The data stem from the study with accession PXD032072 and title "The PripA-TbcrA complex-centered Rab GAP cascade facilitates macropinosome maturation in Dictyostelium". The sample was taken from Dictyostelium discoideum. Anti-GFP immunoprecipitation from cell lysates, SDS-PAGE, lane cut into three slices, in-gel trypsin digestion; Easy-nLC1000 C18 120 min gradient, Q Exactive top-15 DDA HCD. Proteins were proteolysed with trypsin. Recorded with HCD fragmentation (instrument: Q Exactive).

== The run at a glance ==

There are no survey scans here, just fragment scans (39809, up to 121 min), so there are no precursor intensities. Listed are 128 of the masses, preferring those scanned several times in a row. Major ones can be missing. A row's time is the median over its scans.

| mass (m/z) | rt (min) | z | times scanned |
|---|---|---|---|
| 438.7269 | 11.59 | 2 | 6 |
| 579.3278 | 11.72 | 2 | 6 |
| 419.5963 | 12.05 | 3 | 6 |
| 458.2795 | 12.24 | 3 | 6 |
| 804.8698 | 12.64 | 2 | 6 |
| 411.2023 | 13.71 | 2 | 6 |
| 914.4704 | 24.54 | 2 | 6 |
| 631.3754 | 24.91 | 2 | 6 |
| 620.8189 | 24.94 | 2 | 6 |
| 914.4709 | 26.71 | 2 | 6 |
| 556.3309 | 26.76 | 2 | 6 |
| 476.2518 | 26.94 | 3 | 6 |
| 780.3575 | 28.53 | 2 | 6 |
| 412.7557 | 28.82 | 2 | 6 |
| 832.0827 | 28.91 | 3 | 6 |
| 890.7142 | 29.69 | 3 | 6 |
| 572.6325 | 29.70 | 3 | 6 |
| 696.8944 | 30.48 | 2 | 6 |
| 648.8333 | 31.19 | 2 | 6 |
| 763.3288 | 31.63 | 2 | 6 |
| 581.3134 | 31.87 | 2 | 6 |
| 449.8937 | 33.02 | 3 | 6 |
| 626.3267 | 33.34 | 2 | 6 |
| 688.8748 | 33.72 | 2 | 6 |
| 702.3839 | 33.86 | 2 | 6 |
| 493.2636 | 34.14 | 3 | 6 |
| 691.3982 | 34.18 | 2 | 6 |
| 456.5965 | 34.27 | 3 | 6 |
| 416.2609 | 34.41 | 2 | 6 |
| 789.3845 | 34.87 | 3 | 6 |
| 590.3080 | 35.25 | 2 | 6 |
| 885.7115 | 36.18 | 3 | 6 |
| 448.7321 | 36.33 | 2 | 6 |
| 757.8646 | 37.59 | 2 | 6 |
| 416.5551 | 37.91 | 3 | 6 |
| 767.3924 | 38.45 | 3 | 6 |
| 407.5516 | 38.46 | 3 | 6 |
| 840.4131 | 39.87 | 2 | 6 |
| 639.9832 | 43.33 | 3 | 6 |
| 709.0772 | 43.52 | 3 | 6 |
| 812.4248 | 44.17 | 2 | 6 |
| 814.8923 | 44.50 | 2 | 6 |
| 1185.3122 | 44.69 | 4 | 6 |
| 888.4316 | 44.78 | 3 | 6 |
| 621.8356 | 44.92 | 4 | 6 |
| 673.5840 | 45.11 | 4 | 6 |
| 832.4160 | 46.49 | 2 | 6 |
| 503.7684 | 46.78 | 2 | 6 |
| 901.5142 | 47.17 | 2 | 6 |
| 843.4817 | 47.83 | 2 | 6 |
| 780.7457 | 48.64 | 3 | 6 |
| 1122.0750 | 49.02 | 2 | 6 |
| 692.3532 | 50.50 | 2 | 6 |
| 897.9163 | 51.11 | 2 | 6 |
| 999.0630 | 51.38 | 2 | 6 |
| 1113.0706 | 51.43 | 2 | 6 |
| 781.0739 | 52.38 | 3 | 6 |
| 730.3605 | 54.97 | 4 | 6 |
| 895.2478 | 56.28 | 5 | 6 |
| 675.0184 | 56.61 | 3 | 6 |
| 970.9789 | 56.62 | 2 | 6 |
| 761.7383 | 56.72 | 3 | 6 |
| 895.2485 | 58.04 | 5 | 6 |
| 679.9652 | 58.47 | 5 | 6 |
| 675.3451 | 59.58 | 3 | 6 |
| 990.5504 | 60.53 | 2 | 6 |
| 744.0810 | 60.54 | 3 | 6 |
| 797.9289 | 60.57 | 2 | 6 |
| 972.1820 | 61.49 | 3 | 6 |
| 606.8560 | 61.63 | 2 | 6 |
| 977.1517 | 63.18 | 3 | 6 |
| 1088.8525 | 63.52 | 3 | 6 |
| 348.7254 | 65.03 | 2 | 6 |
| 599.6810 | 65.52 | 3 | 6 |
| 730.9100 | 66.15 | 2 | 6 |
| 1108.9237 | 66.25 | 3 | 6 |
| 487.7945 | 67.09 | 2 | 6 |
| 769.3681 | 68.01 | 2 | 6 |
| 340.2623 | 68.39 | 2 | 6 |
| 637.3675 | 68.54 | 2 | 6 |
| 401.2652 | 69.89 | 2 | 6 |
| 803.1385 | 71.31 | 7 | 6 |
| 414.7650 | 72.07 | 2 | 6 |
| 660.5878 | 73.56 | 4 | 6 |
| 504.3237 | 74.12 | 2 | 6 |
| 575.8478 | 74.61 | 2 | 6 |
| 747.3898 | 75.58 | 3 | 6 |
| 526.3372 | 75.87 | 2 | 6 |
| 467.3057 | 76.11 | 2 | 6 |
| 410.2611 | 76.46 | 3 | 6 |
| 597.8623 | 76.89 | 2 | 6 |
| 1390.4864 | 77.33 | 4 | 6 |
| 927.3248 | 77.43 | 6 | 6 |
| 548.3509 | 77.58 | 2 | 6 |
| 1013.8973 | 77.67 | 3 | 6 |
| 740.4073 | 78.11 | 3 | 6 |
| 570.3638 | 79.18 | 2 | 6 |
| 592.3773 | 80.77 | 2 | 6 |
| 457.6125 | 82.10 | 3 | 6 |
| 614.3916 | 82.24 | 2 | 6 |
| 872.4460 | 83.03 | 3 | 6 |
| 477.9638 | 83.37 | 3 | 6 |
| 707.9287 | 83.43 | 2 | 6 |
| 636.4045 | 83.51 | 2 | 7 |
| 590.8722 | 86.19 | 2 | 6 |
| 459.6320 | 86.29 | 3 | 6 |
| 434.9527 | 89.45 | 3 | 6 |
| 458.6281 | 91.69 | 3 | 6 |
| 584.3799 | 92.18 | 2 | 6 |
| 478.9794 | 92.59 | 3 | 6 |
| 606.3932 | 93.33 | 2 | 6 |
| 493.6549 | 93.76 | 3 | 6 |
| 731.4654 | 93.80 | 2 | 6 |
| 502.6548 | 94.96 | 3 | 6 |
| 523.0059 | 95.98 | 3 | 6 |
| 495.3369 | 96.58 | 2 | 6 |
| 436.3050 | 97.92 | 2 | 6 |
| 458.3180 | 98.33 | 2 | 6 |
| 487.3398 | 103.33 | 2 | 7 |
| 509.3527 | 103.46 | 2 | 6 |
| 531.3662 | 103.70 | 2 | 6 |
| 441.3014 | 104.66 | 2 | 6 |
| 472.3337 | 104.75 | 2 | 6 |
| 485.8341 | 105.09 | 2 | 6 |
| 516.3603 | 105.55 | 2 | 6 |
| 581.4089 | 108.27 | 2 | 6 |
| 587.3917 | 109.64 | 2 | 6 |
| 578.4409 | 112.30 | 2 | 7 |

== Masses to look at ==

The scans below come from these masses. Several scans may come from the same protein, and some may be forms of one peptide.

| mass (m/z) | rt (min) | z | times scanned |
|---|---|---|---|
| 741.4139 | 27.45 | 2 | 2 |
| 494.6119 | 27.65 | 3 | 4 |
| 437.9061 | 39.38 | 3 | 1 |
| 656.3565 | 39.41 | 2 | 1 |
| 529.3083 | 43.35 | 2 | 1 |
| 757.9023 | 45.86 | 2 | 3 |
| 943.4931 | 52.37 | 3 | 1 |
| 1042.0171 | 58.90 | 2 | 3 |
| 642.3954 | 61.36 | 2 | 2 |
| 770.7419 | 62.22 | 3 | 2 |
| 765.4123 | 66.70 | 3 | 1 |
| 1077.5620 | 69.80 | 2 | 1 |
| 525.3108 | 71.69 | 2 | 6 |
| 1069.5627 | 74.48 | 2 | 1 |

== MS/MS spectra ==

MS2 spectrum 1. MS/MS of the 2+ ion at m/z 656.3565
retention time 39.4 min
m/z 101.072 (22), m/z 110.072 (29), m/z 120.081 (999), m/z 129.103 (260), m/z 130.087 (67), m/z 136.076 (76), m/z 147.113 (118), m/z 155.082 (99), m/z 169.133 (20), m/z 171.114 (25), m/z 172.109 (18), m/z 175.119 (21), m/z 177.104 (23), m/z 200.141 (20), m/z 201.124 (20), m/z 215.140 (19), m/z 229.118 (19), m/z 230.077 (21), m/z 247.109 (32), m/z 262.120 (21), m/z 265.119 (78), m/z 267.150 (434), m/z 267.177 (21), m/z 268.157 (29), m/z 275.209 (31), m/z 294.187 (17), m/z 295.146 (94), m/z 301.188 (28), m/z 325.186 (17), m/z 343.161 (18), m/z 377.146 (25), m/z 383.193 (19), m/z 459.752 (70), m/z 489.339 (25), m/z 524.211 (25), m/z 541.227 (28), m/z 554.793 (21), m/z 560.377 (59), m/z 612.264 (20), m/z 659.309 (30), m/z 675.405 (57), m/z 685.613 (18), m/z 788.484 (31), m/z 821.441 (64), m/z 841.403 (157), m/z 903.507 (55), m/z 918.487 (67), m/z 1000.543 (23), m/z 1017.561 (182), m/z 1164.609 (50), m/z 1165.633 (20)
Call: FFNDLDATIKK, 0.99
Protein: SCP2 domain-containing protein (DDB_G0284681, Q54PA2)
Peak assignments: 120.08 imm(F), 129.10 y1-H2O, 130.09 y1-NH3, 147.11 y1, 201.12 internal DL-CO, 215.14 internal TI, 229.12 internal DL, 230.08 internal ND, 262.12 internal FN, 267.15 a2, 275.21 y2, 295.15 b2, 343.16 internal NDL, 377.15 internal FND, 489.34 y4, 524.21 b4, 560.38 y5, 675.41 y6, 788.48 y7, 903.51 y8, 1000.54 y9-NH3, 1017.56 y9, 1164.61 y10

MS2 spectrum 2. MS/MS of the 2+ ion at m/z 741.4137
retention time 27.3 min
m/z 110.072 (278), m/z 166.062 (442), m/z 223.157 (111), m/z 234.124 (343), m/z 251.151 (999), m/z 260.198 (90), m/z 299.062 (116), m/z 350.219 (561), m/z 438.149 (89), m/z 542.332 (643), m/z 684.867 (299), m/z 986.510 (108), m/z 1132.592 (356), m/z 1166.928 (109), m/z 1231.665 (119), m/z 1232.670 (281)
Call: IHVFAEKDPANIK, 0.90
Protein: Glyceraldehyde-3-phosphate dehydrogenase (gpdA, Q94469)
Peak assignments: 110.07 imm(H), 223.16 a2, 251.15 b2, 260.20 y2, 350.22 b3, 542.33 y5, 684.87 y12^2, 1132.59 y10, 1231.67 y11

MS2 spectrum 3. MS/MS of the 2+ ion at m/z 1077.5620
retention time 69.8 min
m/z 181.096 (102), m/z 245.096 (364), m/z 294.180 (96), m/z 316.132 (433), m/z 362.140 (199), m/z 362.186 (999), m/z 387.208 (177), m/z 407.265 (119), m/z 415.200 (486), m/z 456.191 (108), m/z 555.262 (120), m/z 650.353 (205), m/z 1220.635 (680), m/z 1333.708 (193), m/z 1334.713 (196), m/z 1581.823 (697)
Call: GTPM(ox)AVTFIGNNTAIQDLFK, 0.90
Protein: Tubulin beta chain (tubB, P32256)
Peak assignments: 245.10 internal PM(ox), 294.18 y2, 316.13 internal PM(ox)A, 407.27 y3, 415.20 internal PM(ox)AV, 456.19 b5-H2O, 555.26 b6-H2O, 650.35 y5, 1220.64 y11, 1333.71 y12, 1334.71 y12 isotope, 1581.82 y14

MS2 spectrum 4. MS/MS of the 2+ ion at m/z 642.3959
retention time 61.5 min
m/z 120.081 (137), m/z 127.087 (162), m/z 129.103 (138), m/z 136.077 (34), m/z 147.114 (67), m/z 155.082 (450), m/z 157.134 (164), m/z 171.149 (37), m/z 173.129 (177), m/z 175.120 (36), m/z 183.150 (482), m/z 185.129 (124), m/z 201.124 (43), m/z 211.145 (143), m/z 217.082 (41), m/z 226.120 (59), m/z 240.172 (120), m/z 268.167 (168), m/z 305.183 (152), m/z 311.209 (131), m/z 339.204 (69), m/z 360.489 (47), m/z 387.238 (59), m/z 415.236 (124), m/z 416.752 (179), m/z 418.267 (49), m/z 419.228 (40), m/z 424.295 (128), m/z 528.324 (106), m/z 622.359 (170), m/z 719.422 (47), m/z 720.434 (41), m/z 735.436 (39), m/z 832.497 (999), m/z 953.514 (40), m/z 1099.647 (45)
Call: IAGPIPIGFITGK, 0.99
Protein: Peptidase S26 domain-containing protein (DDB_G0270758, Q55C48)
Peak assignments: 120.08 imm(F), 127.09 internal GP-CO, 129.10 y1-H2O, 147.11 y1, 155.08 internal GP, 157.13 a2, 183.15 internal PI-CO, 185.13 b2, 211.15 internal PI, 226.12 internal AGP, 268.17 internal GPI, 305.18 y3, 311.21 a4, 339.20 b4, 415.24 internal PIGF, 416.75 y8^2, 418.27 y4, 419.23 internal GFIT, 528.32 internal PIGFI, 622.36 y6, 735.44 y7, 832.50 y8, 1099.65 y11

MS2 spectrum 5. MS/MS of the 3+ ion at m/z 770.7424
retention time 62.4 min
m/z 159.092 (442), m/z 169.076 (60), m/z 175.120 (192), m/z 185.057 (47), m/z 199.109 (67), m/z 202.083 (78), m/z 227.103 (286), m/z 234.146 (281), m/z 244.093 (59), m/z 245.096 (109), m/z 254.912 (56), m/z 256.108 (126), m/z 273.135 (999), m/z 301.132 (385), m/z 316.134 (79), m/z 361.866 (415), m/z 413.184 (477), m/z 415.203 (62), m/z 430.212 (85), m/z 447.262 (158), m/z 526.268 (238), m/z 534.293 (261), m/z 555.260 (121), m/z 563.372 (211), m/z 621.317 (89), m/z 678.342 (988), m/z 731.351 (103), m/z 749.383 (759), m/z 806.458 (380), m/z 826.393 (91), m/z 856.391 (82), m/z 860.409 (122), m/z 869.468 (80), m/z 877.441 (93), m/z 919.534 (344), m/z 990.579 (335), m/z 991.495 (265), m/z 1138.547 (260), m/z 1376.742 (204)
Relative to scan 3, the neutral mass is about 156.10 Da heavier. Shifted by that mass: scan 3's y3 to 563.37 (y4 here), y5 to 806.46 (y6 here), y11 to 1376.74 (y12 here).
Call: GTPM(ox)AVTFIGNNTAIQDLFKR, 0.90
Protein: Tubulin beta chain (tubB, P32256)
Peak assignments: 175.12 y1, 316.13 internal PM(ox)A, 415.20 internal PM(ox)AV, 555.26 b6-H2O, 563.37 y4, 806.46 y6, 869.47 y15^2, 919.53 y7, 990.58 y8, 991.50 b10, 1376.74 y12

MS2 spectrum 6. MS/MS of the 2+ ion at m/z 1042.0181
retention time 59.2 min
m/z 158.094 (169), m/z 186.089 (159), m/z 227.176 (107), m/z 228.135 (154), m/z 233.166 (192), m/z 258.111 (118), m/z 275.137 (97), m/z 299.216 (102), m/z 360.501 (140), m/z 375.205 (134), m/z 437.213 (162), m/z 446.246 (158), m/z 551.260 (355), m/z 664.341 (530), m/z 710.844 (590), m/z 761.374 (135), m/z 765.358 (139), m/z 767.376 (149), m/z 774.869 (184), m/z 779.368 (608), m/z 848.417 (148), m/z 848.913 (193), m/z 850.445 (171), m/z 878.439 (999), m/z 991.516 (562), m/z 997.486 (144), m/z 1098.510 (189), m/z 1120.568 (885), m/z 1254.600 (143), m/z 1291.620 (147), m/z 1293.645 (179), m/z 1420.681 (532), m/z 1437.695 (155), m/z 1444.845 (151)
Call: not identified

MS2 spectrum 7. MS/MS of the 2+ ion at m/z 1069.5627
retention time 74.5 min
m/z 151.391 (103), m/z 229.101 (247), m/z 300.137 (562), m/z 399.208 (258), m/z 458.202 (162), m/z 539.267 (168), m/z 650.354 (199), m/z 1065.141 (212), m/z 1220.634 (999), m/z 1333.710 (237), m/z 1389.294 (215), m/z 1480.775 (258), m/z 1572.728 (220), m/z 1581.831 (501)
Relative to scan 3, this peptide measures about 16.00 Da lighter. Recurring here: scan 3's y5, y11, y12 and y14.
Call: GTPMAVTFIGNNTAIQDLFK, 0.90
Protein: Tubulin beta chain (tubB, P32256)
Peak assignments: 229.10 internal PM, 300.14 internal PMA, 399.21 internal PMAV, 458.20 b5, 539.27 b6-H2O, 650.35 y5, 1220.63 y11, 1333.71 y12, 1480.78 y13, 1581.83 y14

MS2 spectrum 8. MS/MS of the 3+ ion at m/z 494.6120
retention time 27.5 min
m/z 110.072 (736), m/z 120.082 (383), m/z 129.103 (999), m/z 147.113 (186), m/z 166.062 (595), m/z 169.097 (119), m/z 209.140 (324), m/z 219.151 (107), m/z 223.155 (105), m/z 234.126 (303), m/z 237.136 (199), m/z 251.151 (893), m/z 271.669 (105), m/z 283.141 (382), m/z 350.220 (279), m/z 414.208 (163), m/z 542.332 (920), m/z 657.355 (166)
Same neutral mass as scan 2, in a different charge state and at about the same time. Recurring here: that scan's b2, b3 and y5.
Call: IHVFAEKDPANIK, 0.90
Protein: Glyceraldehyde-3-phosphate dehydrogenase (gpdA, Q94469)
Peak assignments: 110.07 imm(H), 120.08 imm(F), 129.10 y1-H2O, 147.11 y1, 169.10 internal PA, 209.14 internal HV-CO, 223.16 a2, 237.14 internal HV, 251.15 b2, 271.67 y5^2, 283.14 internal PAN, 350.22 b3, 542.33 y5, 657.36 y6

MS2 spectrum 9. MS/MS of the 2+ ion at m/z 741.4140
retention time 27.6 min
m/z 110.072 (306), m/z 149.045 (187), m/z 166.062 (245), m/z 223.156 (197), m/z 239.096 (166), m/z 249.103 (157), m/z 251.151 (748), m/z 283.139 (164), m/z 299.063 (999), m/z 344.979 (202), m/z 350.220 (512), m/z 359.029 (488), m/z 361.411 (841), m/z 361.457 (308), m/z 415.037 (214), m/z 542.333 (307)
The same precursor as scan 2 and at about the same time. Recurring here: scan 2's b2, b3 and y5.
Call: IHVFAEKDPANIK, 0.90
Protein: Glyceraldehyde-3-phosphate dehydrogenase (gpdA, Q94469)
Peak assignments: 110.07 imm(H), 223.16 a2, 251.15 b2, 283.14 internal PAN, 350.22 b3, 542.33 y5

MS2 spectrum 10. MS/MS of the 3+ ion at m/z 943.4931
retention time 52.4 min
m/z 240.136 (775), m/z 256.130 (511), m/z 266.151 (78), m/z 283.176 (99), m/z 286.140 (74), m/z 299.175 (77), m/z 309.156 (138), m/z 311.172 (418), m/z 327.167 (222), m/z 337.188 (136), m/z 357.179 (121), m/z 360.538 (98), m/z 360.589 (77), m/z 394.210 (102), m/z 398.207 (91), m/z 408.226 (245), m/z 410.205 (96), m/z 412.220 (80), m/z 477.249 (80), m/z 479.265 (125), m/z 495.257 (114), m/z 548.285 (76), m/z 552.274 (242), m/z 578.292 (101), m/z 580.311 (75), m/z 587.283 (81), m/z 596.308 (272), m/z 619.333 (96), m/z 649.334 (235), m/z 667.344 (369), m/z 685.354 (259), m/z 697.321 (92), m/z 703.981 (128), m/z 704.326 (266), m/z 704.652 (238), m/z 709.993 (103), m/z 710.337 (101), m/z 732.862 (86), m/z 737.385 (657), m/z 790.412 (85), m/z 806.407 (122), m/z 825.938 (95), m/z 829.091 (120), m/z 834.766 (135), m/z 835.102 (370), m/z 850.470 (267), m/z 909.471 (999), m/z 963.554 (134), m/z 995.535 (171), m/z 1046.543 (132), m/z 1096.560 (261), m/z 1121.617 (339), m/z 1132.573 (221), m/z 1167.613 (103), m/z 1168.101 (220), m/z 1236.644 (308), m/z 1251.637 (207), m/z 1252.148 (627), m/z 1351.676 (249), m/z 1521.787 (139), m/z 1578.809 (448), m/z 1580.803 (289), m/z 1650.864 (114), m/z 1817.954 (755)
Call: SAPAPAAATTTAPAAGGLDDGTLLGKEFEK, 0.90
Protein: SCP2 domain-containing protein (DDB_G0284681, Q54PA2)
Peak assignments: 240.14 internal APA, 256.13 b3, 266.15 internal PAP, 286.14 internal GLD, 299.18 a4, 309.16 b4-H2O, 311.17 internal APAA, 327.17 b4, 337.19 internal APAP, 408.23 internal PAPAA, 412.22 internal PAAAT, 477.25 b6-H2O, 479.27 internal PAPAAA, 495.26 b6, 548.29 b7-H2O, 552.27 y4, 667.34 y12-H2O^2, 737.39 y6, 850.47 y7, 909.47 y18^2, 963.55 y8, 1096.56 y22^2, 1121.62 y10, 1236.64 y11, 1251.64 y26^2, 1351.68 y12, 1521.79 y14, 1578.81 y15, 1817.95 y18

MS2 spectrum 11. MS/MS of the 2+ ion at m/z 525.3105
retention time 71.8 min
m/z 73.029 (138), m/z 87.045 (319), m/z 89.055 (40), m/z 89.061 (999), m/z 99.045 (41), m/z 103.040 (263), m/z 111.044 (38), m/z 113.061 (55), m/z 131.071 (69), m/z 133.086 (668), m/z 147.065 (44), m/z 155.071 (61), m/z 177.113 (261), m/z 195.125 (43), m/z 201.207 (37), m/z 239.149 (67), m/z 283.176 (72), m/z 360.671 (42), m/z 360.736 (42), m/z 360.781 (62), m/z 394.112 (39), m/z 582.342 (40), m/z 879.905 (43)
Call: no peptide assigned

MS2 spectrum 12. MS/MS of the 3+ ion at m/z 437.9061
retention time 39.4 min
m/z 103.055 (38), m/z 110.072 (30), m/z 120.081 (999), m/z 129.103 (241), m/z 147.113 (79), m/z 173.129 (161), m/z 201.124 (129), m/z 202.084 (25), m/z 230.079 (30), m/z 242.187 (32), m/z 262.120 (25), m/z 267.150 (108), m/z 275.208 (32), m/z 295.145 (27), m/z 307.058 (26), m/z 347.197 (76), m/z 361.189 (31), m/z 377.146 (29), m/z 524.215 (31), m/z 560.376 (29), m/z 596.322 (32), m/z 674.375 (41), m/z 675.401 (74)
The same neutral mass as scan 1, at another charge and at about the same time. Shared peaks include that scan's b2, b4, y1, y2, y5 and y6.
Call: FFNDLDATIKK, 0.99
Protein: SCP2 domain-containing protein (DDB_G0284681, Q54PA2)
Peak assignments: 120.08 imm(F), 129.10 y1-H2O, 147.11 y1, 202.08 internal ND-CO, 230.08 internal ND, 242.19 internal IK, 262.12 internal FN, 267.15 a2, 275.21 y2, 295.15 b2, 377.15 internal FND, 524.22 b4, 560.38 y5, 675.40 y6

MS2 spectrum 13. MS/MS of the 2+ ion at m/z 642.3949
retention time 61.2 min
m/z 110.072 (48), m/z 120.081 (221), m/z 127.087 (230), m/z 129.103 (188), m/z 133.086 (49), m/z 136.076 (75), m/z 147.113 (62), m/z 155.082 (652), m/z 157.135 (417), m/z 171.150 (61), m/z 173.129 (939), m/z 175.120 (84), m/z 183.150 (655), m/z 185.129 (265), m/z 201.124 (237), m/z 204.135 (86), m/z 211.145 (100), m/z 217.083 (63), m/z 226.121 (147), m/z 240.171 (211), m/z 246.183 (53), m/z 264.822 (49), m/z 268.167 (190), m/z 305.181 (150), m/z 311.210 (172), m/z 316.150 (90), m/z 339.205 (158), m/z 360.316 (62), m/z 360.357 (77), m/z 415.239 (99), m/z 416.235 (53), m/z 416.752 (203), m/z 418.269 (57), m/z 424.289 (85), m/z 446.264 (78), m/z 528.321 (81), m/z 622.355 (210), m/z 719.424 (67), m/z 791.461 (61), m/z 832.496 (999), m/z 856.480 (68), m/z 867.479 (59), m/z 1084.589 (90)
Same precursor as scan 4 and at about the same time. The peaks in common include scan 4's b2, b4, y1, y3, y4, y6, y8 and y8^2.
Call: IAGPIPIGFITGK, 0.99
Protein: Peptidase S26 domain-containing protein (DDB_G0270758, Q55C48)
Peak assignments: 120.08 imm(F), 129.10 y1-H2O, 147.11 y1, 157.14 a2, 185.13 b2, 204.14 y2, 226.12 internal AGP, 268.17 internal GPI, 305.18 y3, 311.21 a4, 339.21 b4, 415.24 internal PIGF, 416.75 y8^2, 418.27 y4, 528.32 internal PIGFI, 622.36 y6, 832.50 y8

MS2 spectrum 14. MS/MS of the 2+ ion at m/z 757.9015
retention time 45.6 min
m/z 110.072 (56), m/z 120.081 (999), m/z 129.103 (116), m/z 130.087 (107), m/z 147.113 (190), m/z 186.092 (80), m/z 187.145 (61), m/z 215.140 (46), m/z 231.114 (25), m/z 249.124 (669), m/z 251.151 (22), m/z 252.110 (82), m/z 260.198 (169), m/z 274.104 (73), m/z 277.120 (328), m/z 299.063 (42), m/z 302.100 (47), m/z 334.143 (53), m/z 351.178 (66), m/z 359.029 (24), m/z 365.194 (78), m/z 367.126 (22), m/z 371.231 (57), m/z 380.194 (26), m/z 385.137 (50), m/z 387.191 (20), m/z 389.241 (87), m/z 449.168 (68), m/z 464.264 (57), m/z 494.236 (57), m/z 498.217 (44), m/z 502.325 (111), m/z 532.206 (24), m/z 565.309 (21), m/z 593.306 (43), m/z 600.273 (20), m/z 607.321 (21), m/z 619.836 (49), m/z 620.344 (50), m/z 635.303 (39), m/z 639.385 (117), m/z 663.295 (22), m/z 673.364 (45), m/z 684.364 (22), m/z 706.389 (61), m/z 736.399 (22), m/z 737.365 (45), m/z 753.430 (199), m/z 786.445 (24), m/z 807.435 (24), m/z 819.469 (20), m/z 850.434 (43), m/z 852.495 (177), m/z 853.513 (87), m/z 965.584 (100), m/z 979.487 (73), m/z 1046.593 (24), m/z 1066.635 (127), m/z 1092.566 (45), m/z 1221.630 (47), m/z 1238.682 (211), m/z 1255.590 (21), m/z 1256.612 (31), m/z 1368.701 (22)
Call: FEGDTLVNHIELK, 0.75
Peak assignments: 110.07 imm(H), 120.08 imm(F), 129.10 y1-H2O, 130.09 y1-NH3, 147.11 y1, 187.15 internal TL-CO, 215.14 internal TL, 249.12 a2, 251.15 internal HI, 252.11 internal NH, 260.20 y2, 274.10 internal GDT, 277.12 b2, 302.10 internal EGD, 334.14 b3, 351.18 internal VNH, 365.19 internal NHI, 371.23 y3-H2O, 380.19 internal HIE, 387.19 internal GDTL, 389.24 y3, 449.17 b4, 464.26 internal LVNH, 494.24 internal NHIE, 502.33 y4, 532.21 b5-H2O, 619.84 y11^2, 620.34 y11^2 isotope, 635.30 a6, 639.39 y5, 663.30 b6, 684.36 y12^2, 736.40 y6-NH3, 753.43 y6, 852.50 y7, 965.58 y8, 1066.64 y9, 1238.68 y11, 1255.59 b11, 1368.70 b12

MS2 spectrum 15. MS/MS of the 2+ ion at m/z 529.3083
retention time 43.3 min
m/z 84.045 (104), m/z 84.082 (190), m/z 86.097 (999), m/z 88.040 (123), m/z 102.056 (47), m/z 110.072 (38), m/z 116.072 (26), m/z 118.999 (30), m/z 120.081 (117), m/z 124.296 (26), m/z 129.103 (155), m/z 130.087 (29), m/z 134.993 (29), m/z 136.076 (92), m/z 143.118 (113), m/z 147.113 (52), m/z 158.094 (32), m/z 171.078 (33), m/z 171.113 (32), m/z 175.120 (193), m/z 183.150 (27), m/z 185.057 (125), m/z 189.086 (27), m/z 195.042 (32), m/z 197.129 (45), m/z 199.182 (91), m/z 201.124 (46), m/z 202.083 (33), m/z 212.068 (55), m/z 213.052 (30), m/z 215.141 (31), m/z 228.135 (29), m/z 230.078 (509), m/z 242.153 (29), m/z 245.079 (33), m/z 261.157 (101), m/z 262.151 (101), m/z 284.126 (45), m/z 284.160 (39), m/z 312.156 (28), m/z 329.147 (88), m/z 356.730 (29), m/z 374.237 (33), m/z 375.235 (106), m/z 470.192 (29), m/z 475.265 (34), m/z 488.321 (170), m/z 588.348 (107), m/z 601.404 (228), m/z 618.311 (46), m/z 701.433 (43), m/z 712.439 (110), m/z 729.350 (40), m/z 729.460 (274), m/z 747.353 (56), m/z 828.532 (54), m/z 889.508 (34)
Call: DNVQLLISR, 0.99
Protein: Ribosome biogenesis regulatory protein homolog (rrs1, Q869Q2)
Peak assignments: 84.05 imm(Q-NH3), 86.10 imm(L/I), 88.04 a1, 158.09 y1-NH3, 175.12 y1, 201.12 internal IS, 202.08 a2, 212.07 b2-H2O, 213.05 b2-NH3, 228.14 internal VQ, 230.08 b2, 242.15 internal QL, 262.15 y2, 329.15 b3, 375.24 y3, 488.32 y4, 601.40 y5, 712.44 y6-NH3, 729.46 y6, 828.53 y7

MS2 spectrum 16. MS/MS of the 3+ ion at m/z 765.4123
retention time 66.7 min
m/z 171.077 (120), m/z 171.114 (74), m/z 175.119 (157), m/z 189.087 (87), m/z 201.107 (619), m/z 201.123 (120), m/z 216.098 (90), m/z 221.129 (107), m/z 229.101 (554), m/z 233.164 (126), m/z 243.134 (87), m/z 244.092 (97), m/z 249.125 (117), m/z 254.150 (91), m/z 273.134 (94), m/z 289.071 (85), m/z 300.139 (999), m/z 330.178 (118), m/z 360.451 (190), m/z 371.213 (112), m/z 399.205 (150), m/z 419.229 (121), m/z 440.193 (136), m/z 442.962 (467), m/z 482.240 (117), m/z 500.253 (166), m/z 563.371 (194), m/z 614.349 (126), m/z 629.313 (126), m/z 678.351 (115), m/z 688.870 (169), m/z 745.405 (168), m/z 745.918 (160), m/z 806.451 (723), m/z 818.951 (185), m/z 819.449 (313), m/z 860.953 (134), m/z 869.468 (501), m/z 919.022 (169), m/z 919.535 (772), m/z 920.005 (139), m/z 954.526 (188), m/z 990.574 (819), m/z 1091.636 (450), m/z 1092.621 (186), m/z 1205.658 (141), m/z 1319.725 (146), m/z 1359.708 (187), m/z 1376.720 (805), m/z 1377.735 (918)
Compared with scan 5, the neutral mass is about 15.99 Da lighter. Shared peaks include that scan's y1, y4, y6, y7, y8, y12 and y15^2.
Call: GTPMAVTFIGNNTAIQDLFKR, 0.99
Protein: Tubulin beta chain (tubB, P32256)
Peak assignments: 171.11 internal AV, 175.12 y1, 201.11 internal PM-CO, 201.12 internal VT, 216.10 internal NT, 221.13 internal TF-CO, 229.10 internal PM, 244.09 internal QD, 249.13 internal TF, 300.14 internal PMA, 399.21 internal PMAV, 419.23 internal AVTF, 440.19 b5-H2O, 500.25 internal PMAVT, 563.37 y4, 688.87 y12^2, 745.41 y13^2, 806.45 y6, 818.95 y14^2, 819.45 y14^2 isotope, 860.95 y15-NH3^2, 869.47 y15^2, 919.54 y7, 954.53 y17^2, 990.57 y8, 1091.64 y9, 1205.66 y10, 1319.73 y11, 1359.71 y12-NH3, 1376.72 y12, 1377.74 y12 isotope

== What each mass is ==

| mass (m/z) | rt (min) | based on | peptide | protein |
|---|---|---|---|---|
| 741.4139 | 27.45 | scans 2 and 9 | IHVFAEKDPANIK | gpdA |
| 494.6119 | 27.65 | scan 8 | IHVFAEKDPANIK | gpdA |
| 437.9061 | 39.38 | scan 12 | FFNDLDATIKK | SCP2 domain-containing protein (Q54PA2) |
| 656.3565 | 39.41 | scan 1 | FFNDLDATIKK | SCP2 domain-containing protein (Q54PA2) |
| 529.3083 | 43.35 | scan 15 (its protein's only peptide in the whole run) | DNVQLLISR | rrs1 (rests on one peptide) |
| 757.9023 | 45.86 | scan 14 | FEGDTLVNHIELK (uncertain) | - |
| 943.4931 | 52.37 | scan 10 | SAPAPAAATTTAPAAGGLDDGTLLGKEFEK | SCP2 domain-containing protein (Q54PA2) |
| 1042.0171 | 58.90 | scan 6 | unassigned | - |
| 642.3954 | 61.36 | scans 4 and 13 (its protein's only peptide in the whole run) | IAGPIPIGFITGK | Peptidase S26 domain-containing protein (Q55C48) (rests on one peptide) |
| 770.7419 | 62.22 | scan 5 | GTPM(ox)AVTFIGNNTAIQDLFKR | tubB |
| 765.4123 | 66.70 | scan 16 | GTPMAVTFIGNNTAIQDLFKR | tubB |
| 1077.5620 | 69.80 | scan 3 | GTPM(ox)AVTFIGNNTAIQDLFK | tubB |
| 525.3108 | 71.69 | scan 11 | unassigned | - |
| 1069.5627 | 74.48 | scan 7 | GTPMAVTFIGNNTAIQDLFK | tubB |

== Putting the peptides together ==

- Scans 1, 10 and 12: 2 peptides of SCP2 domain-containing protein (DDB_G0284681, Q54PA2). These scans cover residues 5-15 and 114-143 of its 244 residues.
- Scans 3, 5, 7 and 16: 2 peptides of Tubulin beta chain (tubB, P32256). These scans cover residues 365-385 of its 455 residues.